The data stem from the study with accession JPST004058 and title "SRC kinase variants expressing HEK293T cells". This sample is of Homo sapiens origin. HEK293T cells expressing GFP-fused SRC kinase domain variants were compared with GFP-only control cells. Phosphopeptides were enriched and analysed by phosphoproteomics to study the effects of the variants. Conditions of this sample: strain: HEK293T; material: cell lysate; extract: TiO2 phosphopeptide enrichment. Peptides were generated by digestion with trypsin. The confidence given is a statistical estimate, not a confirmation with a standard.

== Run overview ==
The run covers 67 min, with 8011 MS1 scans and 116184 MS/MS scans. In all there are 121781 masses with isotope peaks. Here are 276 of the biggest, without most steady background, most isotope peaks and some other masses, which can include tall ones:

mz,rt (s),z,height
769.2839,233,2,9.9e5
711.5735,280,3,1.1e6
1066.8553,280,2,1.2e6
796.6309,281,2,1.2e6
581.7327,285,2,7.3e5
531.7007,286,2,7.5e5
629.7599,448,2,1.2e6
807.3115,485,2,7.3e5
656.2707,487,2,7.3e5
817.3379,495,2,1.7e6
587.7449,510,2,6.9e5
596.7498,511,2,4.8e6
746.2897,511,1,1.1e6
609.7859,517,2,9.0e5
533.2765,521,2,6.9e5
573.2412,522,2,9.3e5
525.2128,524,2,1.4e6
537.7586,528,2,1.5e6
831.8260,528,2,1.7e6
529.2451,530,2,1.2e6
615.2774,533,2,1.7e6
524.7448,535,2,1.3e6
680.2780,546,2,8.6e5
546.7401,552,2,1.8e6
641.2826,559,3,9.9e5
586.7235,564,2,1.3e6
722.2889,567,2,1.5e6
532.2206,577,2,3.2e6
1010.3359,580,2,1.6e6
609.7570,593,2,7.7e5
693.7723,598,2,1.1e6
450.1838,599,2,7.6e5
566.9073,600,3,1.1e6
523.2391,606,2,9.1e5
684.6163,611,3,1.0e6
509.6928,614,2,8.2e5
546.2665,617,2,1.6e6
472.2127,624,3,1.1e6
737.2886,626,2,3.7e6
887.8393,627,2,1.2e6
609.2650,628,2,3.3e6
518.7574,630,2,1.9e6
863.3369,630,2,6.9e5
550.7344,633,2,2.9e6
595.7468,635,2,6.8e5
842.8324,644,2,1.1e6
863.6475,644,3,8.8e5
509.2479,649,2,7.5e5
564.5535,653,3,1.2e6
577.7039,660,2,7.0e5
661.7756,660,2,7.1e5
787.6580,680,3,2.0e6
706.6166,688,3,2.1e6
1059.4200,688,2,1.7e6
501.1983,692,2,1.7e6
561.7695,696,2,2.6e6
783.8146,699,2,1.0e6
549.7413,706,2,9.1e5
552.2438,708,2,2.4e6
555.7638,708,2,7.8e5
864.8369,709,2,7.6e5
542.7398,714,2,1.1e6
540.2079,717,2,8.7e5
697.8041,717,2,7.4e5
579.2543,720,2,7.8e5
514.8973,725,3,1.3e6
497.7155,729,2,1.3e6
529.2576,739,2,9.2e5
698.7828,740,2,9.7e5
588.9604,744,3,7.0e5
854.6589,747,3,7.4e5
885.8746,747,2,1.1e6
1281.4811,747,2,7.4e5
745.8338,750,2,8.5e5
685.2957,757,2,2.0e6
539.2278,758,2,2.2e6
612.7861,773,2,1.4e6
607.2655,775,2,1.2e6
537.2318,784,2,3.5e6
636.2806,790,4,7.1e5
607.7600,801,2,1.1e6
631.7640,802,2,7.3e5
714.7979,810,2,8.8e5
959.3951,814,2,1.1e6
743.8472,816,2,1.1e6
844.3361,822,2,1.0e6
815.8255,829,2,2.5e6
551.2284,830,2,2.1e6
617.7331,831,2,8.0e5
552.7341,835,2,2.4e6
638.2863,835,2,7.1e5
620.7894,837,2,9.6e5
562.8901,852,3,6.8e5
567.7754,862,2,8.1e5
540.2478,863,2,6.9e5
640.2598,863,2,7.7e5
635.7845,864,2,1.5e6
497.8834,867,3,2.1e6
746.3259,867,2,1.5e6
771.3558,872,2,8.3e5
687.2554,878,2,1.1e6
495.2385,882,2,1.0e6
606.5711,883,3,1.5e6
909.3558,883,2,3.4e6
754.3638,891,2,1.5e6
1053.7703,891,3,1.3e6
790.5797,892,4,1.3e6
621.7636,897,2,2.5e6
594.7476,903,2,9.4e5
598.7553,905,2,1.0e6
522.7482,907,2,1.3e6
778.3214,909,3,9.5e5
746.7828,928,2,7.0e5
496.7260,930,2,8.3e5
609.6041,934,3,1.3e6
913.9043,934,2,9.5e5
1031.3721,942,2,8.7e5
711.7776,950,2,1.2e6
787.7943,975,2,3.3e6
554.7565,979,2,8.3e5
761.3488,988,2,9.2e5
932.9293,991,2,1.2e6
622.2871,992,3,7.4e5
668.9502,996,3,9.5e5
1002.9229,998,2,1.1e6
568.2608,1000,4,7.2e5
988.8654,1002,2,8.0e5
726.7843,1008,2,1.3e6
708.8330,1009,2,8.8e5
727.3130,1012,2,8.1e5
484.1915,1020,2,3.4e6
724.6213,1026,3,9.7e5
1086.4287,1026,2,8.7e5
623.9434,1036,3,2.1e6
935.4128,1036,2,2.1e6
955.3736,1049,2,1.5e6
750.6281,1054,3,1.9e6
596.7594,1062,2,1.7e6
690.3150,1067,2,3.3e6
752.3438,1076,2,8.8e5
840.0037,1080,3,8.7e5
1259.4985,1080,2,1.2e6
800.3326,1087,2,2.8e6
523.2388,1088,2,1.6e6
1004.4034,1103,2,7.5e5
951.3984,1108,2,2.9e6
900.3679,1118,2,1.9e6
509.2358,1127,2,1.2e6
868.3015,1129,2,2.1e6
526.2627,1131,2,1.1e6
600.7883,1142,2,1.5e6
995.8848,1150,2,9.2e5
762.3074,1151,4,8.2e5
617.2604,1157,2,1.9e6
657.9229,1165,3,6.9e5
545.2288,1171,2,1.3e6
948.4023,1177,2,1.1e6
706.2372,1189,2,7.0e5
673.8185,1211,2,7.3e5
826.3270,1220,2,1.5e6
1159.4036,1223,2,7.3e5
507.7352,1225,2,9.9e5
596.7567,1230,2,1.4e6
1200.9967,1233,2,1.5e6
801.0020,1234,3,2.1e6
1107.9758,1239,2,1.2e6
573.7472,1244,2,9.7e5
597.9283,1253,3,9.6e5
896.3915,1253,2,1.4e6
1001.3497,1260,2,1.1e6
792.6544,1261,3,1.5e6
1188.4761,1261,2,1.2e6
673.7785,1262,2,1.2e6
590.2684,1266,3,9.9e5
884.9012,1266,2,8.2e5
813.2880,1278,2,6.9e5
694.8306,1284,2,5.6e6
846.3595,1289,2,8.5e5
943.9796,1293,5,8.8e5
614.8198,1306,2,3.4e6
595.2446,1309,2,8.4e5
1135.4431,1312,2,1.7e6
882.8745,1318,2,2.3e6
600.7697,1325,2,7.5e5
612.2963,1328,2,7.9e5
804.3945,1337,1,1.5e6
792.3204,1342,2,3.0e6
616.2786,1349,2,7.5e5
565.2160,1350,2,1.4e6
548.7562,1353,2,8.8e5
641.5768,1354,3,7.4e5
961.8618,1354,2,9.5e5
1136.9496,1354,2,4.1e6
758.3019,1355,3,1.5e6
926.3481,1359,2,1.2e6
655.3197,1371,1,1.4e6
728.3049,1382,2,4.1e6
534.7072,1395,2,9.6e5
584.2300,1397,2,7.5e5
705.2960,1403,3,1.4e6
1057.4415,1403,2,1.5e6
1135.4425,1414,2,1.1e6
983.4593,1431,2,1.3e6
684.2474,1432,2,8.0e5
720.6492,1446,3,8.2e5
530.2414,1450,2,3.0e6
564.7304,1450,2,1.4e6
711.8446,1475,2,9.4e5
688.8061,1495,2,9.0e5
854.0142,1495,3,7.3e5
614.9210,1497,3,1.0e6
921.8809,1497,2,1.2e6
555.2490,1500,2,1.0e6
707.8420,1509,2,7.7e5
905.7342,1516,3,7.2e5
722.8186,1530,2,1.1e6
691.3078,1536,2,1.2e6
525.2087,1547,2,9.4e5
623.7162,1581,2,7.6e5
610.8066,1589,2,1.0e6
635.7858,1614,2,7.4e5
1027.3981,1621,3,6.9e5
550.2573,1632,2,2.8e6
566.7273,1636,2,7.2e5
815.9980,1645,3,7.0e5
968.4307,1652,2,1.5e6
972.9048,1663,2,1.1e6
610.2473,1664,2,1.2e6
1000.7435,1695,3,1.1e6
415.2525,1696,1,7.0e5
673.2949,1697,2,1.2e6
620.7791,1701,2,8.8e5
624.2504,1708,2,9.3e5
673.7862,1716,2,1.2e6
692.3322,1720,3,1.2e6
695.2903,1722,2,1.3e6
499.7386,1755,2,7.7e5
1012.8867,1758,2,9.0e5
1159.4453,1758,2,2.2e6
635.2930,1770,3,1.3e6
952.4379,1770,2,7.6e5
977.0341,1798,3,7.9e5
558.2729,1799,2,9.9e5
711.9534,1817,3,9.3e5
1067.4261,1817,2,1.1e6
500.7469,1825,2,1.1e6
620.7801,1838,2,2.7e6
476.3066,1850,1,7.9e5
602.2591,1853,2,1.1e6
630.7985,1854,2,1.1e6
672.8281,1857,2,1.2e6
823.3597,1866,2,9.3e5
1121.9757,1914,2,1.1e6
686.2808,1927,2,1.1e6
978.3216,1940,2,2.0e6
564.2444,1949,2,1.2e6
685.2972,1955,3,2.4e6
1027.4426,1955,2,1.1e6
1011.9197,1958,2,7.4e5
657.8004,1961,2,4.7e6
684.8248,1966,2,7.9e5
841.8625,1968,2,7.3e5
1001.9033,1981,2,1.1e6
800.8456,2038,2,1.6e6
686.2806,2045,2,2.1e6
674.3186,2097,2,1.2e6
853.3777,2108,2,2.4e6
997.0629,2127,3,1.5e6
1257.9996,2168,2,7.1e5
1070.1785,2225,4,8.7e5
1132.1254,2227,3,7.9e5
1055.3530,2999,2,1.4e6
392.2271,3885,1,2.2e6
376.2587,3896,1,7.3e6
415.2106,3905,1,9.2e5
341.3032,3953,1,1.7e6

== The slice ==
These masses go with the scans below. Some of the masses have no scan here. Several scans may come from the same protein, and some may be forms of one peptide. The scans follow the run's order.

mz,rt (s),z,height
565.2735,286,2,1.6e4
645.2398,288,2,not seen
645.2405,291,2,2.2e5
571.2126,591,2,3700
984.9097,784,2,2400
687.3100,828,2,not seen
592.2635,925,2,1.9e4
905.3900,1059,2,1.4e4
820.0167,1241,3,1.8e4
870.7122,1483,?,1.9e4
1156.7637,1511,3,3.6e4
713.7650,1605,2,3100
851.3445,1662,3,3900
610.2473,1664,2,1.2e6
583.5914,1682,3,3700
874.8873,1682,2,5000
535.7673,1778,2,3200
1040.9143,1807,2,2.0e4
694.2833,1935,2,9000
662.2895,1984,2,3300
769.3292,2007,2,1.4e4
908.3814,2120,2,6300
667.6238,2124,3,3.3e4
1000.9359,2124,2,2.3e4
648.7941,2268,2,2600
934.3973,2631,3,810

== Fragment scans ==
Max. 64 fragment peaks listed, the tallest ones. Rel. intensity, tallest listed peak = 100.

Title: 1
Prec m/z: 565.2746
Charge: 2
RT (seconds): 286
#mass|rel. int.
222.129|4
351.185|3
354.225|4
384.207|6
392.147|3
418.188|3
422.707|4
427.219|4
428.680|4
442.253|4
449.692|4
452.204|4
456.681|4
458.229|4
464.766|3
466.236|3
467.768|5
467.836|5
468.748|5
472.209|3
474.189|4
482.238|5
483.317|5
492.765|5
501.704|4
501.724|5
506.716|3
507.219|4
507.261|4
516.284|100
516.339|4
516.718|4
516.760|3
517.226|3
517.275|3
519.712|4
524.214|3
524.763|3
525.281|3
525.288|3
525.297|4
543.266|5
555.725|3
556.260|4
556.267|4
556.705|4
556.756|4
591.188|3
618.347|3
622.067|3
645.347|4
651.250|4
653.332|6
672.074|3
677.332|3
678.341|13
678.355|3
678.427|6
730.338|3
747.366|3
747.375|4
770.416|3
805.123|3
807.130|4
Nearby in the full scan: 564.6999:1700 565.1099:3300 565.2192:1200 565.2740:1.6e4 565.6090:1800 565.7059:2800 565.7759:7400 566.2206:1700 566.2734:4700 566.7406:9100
Explained peaks: y(6) (678.341) | b(3) (452.204) | y(7)-H3PO4 (747.366) | b(3)-H3PO4 (354.225) | b(7)-H3PO4 (770.416) | precursor-H3PO4++ (516.284) | precursor-H2O++ (556.267) | precursor-NH3++ (556.756)
Peptide matches:
  KRS[Phospho]ISESSR | 0.85
  anything else | 0.15

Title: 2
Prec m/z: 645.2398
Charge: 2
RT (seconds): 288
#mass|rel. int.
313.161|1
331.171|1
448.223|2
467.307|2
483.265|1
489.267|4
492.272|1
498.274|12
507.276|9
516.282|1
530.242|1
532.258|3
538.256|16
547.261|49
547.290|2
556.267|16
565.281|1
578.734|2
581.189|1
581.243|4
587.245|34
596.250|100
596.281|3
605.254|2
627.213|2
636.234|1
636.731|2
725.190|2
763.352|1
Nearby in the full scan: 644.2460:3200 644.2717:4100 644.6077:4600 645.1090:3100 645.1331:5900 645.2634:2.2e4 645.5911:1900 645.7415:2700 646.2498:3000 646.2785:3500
Explained peaks: y(5) (725.190) | y(8)++ (581.189) | b(4) (565.281) | y(3)-H3PO4 (331.171) | y(5)-H3PO4 (627.213) | b(4)-H3PO4 (467.307) | b(6)-H3PO4 (763.352) | precursor-H3PO4++ (596.250) | precursor-H2O++ (636.234) | precursor-NH3++ (636.731)
Peptide matches:
  KRS[Phospho]IS[Phospho]ES[Phospho]SR | 0.30
  KRS[Phospho]IS[Phospho]ESS[Phospho]R | 0.30
  anything else | 0.40

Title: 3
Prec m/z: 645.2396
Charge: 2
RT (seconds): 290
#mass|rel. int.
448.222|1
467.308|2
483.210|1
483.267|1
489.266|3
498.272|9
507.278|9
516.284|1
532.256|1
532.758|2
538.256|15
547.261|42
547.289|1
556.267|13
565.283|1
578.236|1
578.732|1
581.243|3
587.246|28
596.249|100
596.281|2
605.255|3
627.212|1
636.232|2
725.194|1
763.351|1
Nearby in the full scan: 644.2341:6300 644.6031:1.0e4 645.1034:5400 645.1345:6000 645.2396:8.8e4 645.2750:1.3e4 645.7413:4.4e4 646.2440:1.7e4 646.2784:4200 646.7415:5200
Explained peaks: y(5) (725.194) | b(4) (565.283) | y(5)-H3PO4 (627.212) | b(4)-H3PO4 (467.308) | b(6)-H3PO4 (763.351) | precursor-H3PO4++ (596.249) | precursor-H2O++ (636.232)
Peptide matches:
  KRS[Phospho]IS[Phospho]ESS[Phospho]R | 0.20
  KRS[Phospho]IS[Phospho]ES[Phospho]SR | 0.20
  KRS[Phospho]ISES[Phospho]S[Phospho]R | 0.10
  anything else | 0.50

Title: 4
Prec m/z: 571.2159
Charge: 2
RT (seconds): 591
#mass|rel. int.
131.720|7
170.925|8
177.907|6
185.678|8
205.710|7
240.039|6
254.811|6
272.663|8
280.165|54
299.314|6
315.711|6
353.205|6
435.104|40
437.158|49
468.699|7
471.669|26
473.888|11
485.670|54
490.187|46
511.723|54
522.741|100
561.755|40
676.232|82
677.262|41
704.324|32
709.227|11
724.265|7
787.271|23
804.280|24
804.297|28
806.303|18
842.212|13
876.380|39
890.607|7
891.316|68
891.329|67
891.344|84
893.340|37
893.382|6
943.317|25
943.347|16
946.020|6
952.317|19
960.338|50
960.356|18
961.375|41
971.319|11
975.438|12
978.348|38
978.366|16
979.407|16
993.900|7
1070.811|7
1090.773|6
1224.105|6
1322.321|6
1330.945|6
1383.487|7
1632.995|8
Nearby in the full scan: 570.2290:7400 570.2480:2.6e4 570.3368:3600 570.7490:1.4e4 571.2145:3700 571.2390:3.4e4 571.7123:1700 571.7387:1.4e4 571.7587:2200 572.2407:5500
Explained peaks: y(4) (676.232) | y(5) (804.297) | y(6) (891.329) | b(5) (709.227) | y(5)-NH3 (787.271) | y(6)-H2O++ (437.158)
Peptide matches:
  YSSQY[Phospho]EER | 0.99

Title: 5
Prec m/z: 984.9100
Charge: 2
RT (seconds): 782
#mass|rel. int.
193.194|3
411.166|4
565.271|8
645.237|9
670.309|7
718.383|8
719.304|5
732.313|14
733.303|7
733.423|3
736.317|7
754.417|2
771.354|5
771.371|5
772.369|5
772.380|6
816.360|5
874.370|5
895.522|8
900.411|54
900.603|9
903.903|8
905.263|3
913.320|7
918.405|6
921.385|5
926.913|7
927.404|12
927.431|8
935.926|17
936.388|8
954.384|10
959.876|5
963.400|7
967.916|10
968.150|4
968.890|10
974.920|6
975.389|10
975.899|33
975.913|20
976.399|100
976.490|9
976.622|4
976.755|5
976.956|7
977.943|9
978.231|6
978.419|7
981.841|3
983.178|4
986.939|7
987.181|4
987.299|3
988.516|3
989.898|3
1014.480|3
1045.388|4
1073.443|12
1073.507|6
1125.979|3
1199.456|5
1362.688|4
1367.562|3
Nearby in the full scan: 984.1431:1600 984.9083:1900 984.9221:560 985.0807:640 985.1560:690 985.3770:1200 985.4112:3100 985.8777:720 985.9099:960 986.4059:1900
Explained peaks: y(3) (411.166) | y(6) (732.313) | y(7) (913.320) | b(7) (670.309) | b(8) (771.371) | b(14)++ (736.317) | b(6)-H2O (565.271) | precursor-H3PO4++ (935.926) | precursor-H2O++ (975.899) | precursor-NH3++ (976.399) | b(8) 13C (772.369)
Peptide matches:
  QPASAQSTPSTT[Phospho]PHSS[Phospho]PK | 0.40
  QPAS[Phospho]AQSTPSTTPHSS[Phospho]PK | 0.35
  QPASAQSTPS[Phospho]TTPHSS[Phospho]PK | 0.05
  anything else | 0.20

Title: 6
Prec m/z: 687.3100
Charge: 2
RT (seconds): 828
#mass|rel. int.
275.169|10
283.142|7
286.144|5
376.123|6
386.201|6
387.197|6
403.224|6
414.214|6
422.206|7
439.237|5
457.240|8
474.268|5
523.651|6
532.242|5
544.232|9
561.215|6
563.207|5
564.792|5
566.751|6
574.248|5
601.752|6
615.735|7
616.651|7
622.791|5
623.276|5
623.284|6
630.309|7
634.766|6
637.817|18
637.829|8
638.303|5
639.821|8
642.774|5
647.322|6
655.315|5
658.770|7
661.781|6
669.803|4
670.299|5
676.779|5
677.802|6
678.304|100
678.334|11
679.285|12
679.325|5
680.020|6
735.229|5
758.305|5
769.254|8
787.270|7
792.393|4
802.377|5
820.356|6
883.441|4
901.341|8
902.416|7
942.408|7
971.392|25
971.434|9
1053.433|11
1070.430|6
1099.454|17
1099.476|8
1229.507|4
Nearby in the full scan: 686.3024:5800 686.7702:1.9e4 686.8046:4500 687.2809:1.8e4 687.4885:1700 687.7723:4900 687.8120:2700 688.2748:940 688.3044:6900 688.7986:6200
Explained peaks: y(2) (275.169) | y(3) (403.224) | y(4) (474.268) | y(9)++ (622.791) | b(4) (544.232) | b(5) (787.270) | b(7) (971.392) | b(8) (1099.454) | y(3)-NH3 (386.201) | y(4)-NH3 (457.240) | y(7)-NH3 (942.408) | b(5)-H2O (769.254) | a(3) (387.197) | precursor-H2O++ (678.304)
Peptide matches:
  EREEY[Phospho]LAQQK | 0.99

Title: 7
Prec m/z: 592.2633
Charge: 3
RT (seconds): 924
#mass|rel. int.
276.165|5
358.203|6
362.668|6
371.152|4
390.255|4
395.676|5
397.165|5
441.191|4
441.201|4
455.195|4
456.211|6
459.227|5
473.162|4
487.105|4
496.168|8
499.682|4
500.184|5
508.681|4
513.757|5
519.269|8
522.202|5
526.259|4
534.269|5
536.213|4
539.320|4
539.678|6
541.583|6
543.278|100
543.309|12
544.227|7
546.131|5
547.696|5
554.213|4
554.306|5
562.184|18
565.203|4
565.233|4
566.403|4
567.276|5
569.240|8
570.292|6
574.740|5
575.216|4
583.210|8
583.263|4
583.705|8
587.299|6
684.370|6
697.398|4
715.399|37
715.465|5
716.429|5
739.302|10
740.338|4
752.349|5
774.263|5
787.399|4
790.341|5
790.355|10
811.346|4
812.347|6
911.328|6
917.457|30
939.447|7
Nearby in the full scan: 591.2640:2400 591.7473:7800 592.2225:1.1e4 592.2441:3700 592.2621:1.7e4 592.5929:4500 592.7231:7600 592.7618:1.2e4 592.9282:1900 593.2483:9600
Explained peaks: y(5) (565.233) | y(7) (739.302) | b(9)-H2O (790.341) | b(9)-H2O++ (395.676)
Peptide matches:
  AHSPAEGASVESSS[Phospho]PGPK | 0.45
  AHSPAEGASVES[Phospho]SSPGPK | 0.05
  anything else | 0.50

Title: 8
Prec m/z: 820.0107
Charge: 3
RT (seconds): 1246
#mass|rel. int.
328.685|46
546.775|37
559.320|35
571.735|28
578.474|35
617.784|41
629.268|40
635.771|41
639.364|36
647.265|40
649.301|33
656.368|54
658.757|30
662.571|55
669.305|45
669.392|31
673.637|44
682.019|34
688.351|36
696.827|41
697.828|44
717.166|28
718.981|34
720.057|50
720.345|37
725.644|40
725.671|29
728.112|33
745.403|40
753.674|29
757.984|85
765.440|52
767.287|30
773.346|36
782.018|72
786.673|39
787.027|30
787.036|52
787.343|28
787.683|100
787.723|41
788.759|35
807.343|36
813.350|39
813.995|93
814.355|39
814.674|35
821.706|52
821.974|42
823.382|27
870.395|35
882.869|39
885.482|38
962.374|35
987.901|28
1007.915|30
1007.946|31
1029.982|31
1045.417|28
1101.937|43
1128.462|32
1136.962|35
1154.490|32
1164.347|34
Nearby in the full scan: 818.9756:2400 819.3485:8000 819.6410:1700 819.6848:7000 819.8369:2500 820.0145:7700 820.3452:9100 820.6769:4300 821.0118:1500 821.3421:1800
Explained peaks: y(5) (559.320) | y(6) (656.368) | y(6)++ (328.685) | y(9) (885.482) | y(20)+++ (757.984) | y(18)-NH3++ (987.901) | precursor-H3PO4+++ (787.343) | precursor-H2O+++ (813.995)
Peptide matches:
  ADS[Phospho]IHNTY[Phospho]STDHASAAPPSVTR | 0.15
  ADSIHNTY[Phospho]S[Phospho]TDHASAAPPSVTR | 0.10
  ADSIHNTY[Phospho]ST[Phospho]DHASAAPPSVTR | 0.10
  ADSIHNT[Phospho]Y[Phospho]STDHASAAPPSVTR | 0.05
  anything else | 0.60

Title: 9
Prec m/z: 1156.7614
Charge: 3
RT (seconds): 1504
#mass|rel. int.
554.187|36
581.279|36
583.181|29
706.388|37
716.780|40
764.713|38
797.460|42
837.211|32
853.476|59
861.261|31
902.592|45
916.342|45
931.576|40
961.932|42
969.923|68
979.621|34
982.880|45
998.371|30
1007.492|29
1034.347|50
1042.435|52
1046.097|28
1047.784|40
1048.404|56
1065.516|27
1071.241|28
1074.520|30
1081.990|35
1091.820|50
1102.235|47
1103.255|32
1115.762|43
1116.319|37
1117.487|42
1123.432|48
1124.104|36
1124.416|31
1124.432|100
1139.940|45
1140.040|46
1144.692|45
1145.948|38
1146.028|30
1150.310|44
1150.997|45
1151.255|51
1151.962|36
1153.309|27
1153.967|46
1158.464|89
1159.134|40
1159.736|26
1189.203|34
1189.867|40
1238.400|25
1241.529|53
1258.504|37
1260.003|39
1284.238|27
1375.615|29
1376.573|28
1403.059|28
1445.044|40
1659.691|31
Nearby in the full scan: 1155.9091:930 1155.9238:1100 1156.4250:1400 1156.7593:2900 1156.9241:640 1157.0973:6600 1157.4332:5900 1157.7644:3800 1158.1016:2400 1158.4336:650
Explained peaks: none
Peptide matches: unassigned

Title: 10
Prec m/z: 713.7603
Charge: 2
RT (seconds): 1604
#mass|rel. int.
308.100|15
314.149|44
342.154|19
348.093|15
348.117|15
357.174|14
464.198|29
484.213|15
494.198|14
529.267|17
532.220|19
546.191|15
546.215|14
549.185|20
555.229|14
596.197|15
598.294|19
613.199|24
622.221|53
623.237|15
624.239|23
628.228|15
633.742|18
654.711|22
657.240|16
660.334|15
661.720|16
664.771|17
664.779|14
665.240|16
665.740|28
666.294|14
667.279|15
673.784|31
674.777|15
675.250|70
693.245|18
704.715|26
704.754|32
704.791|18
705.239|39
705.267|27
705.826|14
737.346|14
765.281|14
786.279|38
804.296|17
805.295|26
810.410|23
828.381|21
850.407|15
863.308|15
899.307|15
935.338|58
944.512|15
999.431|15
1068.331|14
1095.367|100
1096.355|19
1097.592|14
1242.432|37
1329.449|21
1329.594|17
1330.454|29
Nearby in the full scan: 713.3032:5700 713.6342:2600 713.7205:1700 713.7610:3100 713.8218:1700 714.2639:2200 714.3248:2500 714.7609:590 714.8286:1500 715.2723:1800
Explained peaks: y(3) (546.215) | y(4) (675.250) | y(5) (804.296) | y(6) (935.338) | y(7) (1095.367) | y(8) (1242.432) | y(9) (1329.449) | y(9)++ (665.240) | b(5) (623.237) | y(4)-H2O (657.240) | y(5)-H2O (786.279) | y(8)-NH3++ (613.199) | b(3)-H2O (314.149) | b(7)-H2O (863.308) | precursor-H3PO4++ (664.771) | precursor-H2O++ (704.754) | precursor-NH3++ (705.239) | y(9) 13C (1330.454)
Peptide matches:
  PSFC[Carbamidomethyl]MEEY[Phospho]QR | 0.99

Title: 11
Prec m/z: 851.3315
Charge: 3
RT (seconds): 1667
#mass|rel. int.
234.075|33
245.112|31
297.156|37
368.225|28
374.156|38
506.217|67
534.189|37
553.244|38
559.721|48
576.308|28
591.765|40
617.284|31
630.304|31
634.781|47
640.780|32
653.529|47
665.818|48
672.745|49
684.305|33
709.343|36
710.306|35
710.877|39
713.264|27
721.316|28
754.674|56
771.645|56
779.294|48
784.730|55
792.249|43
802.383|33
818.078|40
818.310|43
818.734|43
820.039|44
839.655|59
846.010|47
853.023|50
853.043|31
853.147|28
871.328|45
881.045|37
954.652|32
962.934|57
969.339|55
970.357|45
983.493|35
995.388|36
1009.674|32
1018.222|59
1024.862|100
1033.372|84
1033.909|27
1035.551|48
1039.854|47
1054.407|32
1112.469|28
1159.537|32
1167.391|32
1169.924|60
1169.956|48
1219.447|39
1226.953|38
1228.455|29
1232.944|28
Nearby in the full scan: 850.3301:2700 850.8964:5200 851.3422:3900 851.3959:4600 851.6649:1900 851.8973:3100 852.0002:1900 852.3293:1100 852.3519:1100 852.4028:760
Explained peaks: y(8)++ (534.189) | y(15)++ (969.339) | y(16)++ (1033.372) | y(18)++ (1169.924) | y(19)++ (1226.953) | b(3) (374.156) | b(10)++ (634.781) | y(2)-NH3 (245.112) | y(16)-NH3++ (1024.862)
Peptide matches:
  VNC[Carbamidomethyl]IQWHQDSGC[Carbamidomethyl]LY[Phospho]SC[Carbamidomethyl]SDDK | 0.65
  VNC[Carbamidomethyl]IQWHQDSGC[Carbamidomethyl]LYS[Phospho]C[Carbamidomethyl]SDDK | 0.20
  anything else | 0.15

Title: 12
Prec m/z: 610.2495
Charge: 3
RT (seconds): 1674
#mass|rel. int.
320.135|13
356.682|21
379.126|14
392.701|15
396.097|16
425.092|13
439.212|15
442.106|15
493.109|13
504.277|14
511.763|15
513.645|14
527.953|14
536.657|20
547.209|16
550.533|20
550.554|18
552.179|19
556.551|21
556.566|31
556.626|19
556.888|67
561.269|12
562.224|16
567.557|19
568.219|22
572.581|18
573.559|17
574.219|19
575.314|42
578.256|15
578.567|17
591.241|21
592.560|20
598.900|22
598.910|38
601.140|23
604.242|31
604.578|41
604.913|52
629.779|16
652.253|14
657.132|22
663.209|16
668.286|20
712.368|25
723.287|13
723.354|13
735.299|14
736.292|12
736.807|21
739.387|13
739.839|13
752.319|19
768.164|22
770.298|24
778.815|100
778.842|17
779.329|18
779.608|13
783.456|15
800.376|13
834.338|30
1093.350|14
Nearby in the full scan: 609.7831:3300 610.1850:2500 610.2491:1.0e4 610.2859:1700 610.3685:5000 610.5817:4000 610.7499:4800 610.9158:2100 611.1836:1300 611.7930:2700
Explained peaks: y(4) (504.277) | y(5) (575.314) | y(6) (712.368) | y(11)++ (735.299) | y(12)++ (778.815) | y(14)+++ (591.241) | y(12)-NH3++ (770.298) | y(13)-NH3++ (834.338) | precursor-H2O+++ (604.242) | precursor-NH3+++ (604.578) | precursor-NH3+++ 13C (604.913)
Peptide matches:
  GSQSY[Phospho]Y[Phospho]TVAHAISER | 0.80
  anything else | 0.20

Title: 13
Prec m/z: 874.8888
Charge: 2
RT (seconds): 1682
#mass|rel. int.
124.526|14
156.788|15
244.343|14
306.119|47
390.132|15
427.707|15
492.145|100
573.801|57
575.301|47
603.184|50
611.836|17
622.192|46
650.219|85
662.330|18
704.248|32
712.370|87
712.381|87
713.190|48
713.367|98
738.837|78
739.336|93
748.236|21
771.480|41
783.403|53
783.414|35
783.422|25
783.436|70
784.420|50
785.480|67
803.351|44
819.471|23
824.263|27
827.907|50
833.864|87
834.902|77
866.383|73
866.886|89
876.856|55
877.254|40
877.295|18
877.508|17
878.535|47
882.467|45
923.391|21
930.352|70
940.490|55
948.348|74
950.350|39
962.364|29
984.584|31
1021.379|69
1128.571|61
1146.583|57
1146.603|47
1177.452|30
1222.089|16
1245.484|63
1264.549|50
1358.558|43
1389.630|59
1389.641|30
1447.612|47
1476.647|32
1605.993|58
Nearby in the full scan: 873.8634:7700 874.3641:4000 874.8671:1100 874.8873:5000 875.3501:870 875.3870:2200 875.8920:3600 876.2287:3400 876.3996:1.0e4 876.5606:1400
Explained peaks: y(6) (712.370) | y(7) (783.414) | y(8) (882.467) | y(10) (1146.583) | y(10)++ (573.801) | y(11) (1389.630) | y(12) (1476.647) | y(12)++ (738.837) | b(5) (603.184) | b(11) (1245.484) | b(12) (1358.558) | y(10)-H2O (1128.571) | b(6)-H2O (748.236) | b(8)-H2O (948.348) | precursor-NH3++ (866.383) | int QSY[Phospho]Y (622.192) | y(12)++ 13C (739.336) | precursor-NH3++ 13C (866.886)
Peptide matches:
  GSQSY[Phospho]YTVAHAISER | 0.99

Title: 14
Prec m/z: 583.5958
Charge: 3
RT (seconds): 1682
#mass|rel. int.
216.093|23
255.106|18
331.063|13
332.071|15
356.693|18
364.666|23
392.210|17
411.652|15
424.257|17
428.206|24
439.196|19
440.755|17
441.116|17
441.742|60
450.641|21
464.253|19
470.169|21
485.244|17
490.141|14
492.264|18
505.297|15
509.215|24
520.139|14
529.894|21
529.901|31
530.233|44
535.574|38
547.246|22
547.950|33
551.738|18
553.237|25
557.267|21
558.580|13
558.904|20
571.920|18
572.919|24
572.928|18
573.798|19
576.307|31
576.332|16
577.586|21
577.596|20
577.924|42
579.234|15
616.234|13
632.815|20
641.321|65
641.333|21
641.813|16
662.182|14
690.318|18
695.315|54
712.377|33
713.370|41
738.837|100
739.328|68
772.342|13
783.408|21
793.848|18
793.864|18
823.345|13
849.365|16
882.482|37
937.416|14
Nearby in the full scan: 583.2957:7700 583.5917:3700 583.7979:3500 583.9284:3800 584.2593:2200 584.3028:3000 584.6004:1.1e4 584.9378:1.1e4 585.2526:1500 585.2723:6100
Same neutral mass as scan 13, in a different charge state and at about the same time. The peaks in common include scan 13's y(6), y(7), y(8), y(10)++ and y(12)++.
Explained peaks: y(6) (712.377) | y(6)++ (356.693) | y(7) (783.408) | y(7)++ (392.210) | y(8) (882.482) | y(8)++ (441.742) | y(9)++ (492.264) | y(10)++ (573.798) | y(11)++ (695.315) | y(12)++ (738.837) | y(13)+++ (535.574) | y(13)-H2O++ (793.848) | b(3)-H2O (255.106) | precursor-H2O+++ (577.586) | precursor-NH3+++ (577.924)
Peptide matches:
  GSQSY[Phospho]YTVAHAISER | 0.85
  GSQSYY[Phospho]TVAHAISER | 0.10

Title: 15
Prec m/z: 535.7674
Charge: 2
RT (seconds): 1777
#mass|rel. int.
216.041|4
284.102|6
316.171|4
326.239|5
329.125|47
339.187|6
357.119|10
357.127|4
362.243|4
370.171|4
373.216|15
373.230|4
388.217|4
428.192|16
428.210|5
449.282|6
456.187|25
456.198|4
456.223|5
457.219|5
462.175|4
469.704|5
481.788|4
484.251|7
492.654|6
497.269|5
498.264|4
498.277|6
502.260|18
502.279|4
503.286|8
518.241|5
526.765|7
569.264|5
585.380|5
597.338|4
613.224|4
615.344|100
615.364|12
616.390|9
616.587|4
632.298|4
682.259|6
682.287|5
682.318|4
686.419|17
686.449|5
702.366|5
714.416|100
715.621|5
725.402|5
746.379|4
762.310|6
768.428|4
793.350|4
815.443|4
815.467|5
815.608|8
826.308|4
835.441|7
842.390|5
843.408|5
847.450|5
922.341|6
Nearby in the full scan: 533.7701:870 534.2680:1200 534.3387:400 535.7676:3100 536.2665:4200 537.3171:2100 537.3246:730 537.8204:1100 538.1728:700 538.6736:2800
Explained peaks: y(3) (373.216) | y(4) (502.260) | y(5) (615.344) | y(6) (714.416) | b(2) (357.119) | b(3) (456.187) | b(4) (569.264) | y(4)-H2O (484.251) | y(5)-H2O (597.338) | a(1) (216.041) | a(2) (329.125) | a(3) (428.192) | precursor-H2O++ (526.765)
Peptide matches:
  Y[Phospho]IVIEPTR | 0.99

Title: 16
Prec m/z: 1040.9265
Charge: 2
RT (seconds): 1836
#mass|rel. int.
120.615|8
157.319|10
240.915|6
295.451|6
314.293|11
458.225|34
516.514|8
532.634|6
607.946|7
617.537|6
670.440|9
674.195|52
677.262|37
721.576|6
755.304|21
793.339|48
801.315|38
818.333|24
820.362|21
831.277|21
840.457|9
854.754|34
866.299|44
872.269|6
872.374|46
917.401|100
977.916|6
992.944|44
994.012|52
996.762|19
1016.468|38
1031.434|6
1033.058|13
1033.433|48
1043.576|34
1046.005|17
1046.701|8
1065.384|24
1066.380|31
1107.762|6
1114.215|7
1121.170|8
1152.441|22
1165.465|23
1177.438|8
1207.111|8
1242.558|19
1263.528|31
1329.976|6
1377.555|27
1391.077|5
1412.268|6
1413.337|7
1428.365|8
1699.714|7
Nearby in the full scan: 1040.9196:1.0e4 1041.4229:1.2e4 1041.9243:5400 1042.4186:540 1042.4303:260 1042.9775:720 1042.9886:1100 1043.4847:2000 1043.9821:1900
Explained peaks: b(7) (818.333) | b(8) (917.401) | b(9) (1016.468)
Peptide matches:
  TDMDNQIVVSDY[Phospho]AQMDR | 0.50
  TDMDNQIVVS[Phospho]DYAQMDR | 0.10
  anything else | 0.40

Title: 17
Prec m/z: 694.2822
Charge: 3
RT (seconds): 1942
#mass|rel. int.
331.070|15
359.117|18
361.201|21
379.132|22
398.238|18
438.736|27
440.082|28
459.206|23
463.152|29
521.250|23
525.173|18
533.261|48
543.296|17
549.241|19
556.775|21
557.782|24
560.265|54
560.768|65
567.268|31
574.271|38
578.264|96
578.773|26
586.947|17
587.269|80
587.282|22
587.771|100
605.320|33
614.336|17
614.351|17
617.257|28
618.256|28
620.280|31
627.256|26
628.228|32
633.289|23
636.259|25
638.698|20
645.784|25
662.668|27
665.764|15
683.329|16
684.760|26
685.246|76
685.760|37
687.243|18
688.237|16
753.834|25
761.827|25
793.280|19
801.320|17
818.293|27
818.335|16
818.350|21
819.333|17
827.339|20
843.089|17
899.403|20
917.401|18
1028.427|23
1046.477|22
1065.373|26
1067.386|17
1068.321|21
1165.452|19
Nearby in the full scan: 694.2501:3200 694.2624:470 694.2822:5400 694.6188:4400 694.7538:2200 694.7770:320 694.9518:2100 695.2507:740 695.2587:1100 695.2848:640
Explained peaks: y(4) (549.241) | y(5) (620.280) | y(8) (1065.373) | b(4) (463.152) | b(7) (818.335) | b(8) (917.401) | b(6)-H2O (687.243) | b(8)-H2O (899.403)
Peptide matches:
  TDMDNQIVVSDY[Phospho]AQMDR | 0.60
  TDMDNQIVVS[Phospho]DYAQMDR | 0.25

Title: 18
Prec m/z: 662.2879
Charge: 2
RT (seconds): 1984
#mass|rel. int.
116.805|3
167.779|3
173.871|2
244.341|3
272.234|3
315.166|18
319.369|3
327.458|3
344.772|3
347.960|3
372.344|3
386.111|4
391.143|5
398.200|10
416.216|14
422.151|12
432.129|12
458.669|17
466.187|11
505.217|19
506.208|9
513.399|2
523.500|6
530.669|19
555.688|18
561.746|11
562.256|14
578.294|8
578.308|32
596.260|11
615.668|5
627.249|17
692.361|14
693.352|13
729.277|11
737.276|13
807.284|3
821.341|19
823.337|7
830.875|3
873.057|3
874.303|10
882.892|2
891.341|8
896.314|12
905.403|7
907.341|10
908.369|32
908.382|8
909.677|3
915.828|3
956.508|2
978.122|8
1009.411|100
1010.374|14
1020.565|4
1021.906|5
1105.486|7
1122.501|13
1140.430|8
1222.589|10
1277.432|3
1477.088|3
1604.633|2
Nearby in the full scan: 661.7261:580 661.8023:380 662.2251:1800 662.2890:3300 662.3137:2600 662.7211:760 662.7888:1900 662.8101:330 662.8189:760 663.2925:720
Explained peaks: y(6) (578.308) | y(7) (821.341) | y(8) (908.369) | y(9) (1009.411) | y(9)++ (505.217) | y(10) (1122.501) | y(10)++ (561.746) | b(3) (315.166) | b(4) (416.216) | y(8)-NH3 (891.341) | y(10)-NH3 (1105.486) | y(11)-H2O++ (596.260) | b(4)-H2O (398.200)
Peptide matches:
  NSITSY[Phospho]FGAAGR | 0.90

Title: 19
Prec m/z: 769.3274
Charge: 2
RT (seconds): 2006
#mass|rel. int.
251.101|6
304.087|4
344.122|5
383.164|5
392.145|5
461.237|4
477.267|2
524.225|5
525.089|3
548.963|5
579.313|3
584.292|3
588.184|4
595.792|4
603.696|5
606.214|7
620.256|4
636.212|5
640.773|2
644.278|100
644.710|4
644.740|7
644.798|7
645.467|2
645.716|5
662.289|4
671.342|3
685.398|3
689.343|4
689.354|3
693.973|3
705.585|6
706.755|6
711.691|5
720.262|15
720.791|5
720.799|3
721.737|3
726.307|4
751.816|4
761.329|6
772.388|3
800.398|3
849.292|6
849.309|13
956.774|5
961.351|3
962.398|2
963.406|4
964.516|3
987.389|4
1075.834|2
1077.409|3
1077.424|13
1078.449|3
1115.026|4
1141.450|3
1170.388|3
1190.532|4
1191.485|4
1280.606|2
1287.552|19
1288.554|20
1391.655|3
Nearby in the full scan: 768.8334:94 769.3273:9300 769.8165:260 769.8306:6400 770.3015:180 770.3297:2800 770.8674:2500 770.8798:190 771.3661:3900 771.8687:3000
Explained peaks: y(4) (606.214) | y(6) (720.262) | y(7) (849.309) | y(8) (962.398) | y(9) (1077.409) | y(11) (1287.552) | y(11)++ (644.278) | b(2) (251.101) | b(4) (461.237) | b(6) (689.354) | b(6)-H2O (671.342) | b(7)-H2O (800.398) | y(11) 13C (1288.554)
Peptide matches:
  SYPLDLEGGSEY[Phospho]K | 0.98

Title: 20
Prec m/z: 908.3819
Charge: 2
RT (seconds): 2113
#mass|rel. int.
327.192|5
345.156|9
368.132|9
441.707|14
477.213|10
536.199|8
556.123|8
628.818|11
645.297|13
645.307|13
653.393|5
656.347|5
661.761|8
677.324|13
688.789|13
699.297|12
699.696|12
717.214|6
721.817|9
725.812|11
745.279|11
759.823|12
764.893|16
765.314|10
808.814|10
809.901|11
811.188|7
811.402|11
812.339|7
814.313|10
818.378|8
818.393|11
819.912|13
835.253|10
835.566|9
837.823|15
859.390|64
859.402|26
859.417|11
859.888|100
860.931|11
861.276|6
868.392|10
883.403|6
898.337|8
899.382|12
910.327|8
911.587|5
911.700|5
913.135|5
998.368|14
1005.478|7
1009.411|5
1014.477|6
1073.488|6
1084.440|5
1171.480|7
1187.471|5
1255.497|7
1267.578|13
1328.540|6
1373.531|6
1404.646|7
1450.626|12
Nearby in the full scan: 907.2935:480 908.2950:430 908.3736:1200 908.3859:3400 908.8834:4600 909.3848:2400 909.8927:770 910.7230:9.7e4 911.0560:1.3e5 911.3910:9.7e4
Explained peaks: y(4) (477.213) | y(6) (645.297) | y(8) (998.368) | y(11) (1255.497) | y(14)++ (808.814) | b(8) (818.378) | b(10) (1171.480) | y(14)-H3PO4++ (759.823) | b(10)-H3PO4 (1073.488) | b(12)-NH3++ (661.761) | b(13)-H3PO4 (1404.646) | precursor-H3PO4++ (859.390) | precursor-H2O++ (899.382) | precursor-H3PO4++ 13C (859.888)
Peptide matches:
  KAS[Phospho]PPSGLWS[Phospho]PAYASH | 0.65
  KASPPS[Phospho]GLWS[Phospho]PAYASH | 0.25

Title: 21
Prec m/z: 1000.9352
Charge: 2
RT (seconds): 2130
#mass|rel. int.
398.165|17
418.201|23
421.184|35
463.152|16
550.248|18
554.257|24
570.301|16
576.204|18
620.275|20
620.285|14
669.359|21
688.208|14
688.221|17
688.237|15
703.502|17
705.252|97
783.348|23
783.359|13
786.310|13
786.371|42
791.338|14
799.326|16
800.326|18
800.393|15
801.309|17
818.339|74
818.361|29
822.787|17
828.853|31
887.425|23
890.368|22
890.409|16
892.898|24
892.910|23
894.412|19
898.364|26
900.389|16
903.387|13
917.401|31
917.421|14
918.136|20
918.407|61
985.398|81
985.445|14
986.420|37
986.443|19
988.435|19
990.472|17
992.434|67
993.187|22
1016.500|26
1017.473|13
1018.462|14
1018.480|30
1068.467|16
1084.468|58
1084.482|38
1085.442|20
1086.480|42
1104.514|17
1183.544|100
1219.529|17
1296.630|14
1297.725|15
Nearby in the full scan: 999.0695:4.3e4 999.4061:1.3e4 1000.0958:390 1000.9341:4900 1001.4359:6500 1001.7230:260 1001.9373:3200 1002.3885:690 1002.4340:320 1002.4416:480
Explained peaks: y(3) (421.184) | y(5) (620.285) | y(6) (783.348) | y(7) (898.364) | y(8) (985.398) | y(9) (1084.468) | y(10) (1183.544) | y(11) (1296.630) | y(15)++ (892.898) | b(4) (463.152) | b(6) (705.252) | b(7) (818.339) | b(8) (917.401) | y(14)-H2O++ (818.361) | b(6)-NH3 (688.221) | b(7)-H2O (800.326) | b(7)-NH3 (801.309) | b(8)-NH3 (900.389) | b(10)-NH3 (1086.480) | precursor-NH3++ (992.434)
Peptide matches:
  TDMDNQIVVSDYAQMDR | 0.99

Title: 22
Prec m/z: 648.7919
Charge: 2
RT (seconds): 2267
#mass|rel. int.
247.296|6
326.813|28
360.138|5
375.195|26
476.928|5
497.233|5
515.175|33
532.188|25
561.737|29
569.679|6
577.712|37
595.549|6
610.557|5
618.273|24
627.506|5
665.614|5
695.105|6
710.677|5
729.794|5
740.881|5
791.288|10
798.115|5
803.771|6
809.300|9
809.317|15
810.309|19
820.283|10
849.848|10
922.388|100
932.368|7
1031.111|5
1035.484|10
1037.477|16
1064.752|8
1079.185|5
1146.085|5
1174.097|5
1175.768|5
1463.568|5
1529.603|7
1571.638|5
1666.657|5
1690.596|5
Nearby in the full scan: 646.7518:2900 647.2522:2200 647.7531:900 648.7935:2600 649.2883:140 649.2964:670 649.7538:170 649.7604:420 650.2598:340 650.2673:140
Explained peaks: y(3) (532.188) | y(5) (809.300) | y(6) (922.388) | y(7) (1035.484) | b(3) (375.195) | y(3)-NH3 (515.175)
Peptide matches:
  NFLINYY[Phospho]NR | 0.95

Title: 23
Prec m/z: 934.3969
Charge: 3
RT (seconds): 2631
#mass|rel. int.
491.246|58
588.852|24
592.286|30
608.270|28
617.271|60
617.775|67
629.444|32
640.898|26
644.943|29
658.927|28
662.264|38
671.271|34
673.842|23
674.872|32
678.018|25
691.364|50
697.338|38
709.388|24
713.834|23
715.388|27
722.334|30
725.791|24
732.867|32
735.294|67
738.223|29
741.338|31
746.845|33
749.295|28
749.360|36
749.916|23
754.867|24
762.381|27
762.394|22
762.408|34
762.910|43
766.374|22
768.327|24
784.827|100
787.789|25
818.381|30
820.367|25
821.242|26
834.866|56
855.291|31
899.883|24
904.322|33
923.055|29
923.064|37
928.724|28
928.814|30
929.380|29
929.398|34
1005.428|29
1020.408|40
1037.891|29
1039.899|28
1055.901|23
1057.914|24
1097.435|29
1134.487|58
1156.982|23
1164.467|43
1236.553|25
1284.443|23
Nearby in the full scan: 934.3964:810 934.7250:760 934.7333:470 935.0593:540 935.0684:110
Explained peaks: y(4) (491.246) | y(5) (592.286) | y(6) (691.364) | y(7) (762.394) | y(8) (1005.428) | y(9) (1134.487) | y(10)++ (617.271) | b(12)++ (735.294) | b(13)++ (784.827) | b(16)++ (1020.408) | b(17)++ (1055.901) | y(10)-H2O++ (608.270) | y(12)-H2O++ (722.334) | b(11)-NH3++ (662.264) | precursor-NH3+++ (928.724) | y(10)++ 13C (617.775)
Peptide matches:
  FDLVY[Phospho]HNENGAEVVEY[Phospho]AVTQESK | 0.90

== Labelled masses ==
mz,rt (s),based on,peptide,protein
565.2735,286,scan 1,KRS[Phospho]ISESSR,PNN
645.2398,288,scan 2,KRS[Phospho]IS[Phospho]ES[Phospho]SR (only a guess),"PNN, if the peptide is right"
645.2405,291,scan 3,KRS[Phospho]IS[Phospho]ESS[Phospho]R (only a guess),"PNN, if the peptide is right"
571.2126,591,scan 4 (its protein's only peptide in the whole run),YSSQY[Phospho]EER,CUX1 (rests on one peptide)
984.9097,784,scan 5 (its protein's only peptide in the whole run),QPASAQSTPSTT[Phospho]PHSS[Phospho]PK (only a guess),"KIAA1191, if the peptide is right (rests on one peptide)"
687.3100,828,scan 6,EREEY[Phospho]LAQQK,IFT81
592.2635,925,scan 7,AHSPAEGASVESSS[Phospho]PGPK (only a guess),"FLCN, if the peptide is right"
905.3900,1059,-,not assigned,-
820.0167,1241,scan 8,ADS[Phospho]IHNTY[Phospho]STDHASAAPPSVTR (only a guess),"SCML1, if the peptide is right"
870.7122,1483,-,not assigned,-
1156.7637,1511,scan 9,not assigned,-
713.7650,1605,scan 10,PSFC[Carbamidomethyl]MEEY[Phospho]QR,SCML1
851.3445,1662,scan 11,VNC[Carbamidomethyl]IQWHQDSGC[Carbamidomethyl]LY[Phospho]SC[Carbamidomethyl]SDDK (site uncertain),WDR43
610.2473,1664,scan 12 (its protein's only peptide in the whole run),GSQSY[Phospho]Y[Phospho]TVAHAISER (uncertain),"SMARCA2, if the peptide is right (rests on one peptide)"
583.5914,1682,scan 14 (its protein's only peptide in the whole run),GSQSY[Phospho]YTVAHAISER (site uncertain),SMARCA2 (rests on one peptide)
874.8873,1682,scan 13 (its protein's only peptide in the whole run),GSQSY[Phospho]YTVAHAISER,SMARCA2 (rests on one peptide)
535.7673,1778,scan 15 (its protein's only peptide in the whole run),Y[Phospho]IVIEPTR,TMEM11 (rests on one peptide)
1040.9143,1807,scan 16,TDMDNQIVVSDY[Phospho]AQMDR (uncertain),"CCT4, if the peptide is right"
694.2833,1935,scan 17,TDMDNQIVVSDY[Phospho]AQMDR (site uncertain),CCT4
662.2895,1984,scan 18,NSITSY[Phospho]FGAAGR,MTF2
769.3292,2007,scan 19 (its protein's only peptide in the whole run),SYPLDLEGGSEY[Phospho]K,FTSJ1 (rests on one peptide)
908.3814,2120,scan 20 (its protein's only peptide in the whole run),KAS[Phospho]PPSGLWS[Phospho]PAYASH (site uncertain),NUP210 (rests on one peptide)
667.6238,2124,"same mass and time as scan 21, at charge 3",TDMDNQIVVSDYAQMDR,CCT4
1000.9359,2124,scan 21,TDMDNQIVVSDYAQMDR,CCT4
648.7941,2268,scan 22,NFLINYY[Phospho]NR,SNX5
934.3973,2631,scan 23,FDLVY[Phospho]HNENGAEVVEY[Phospho]AVTQESK,COIL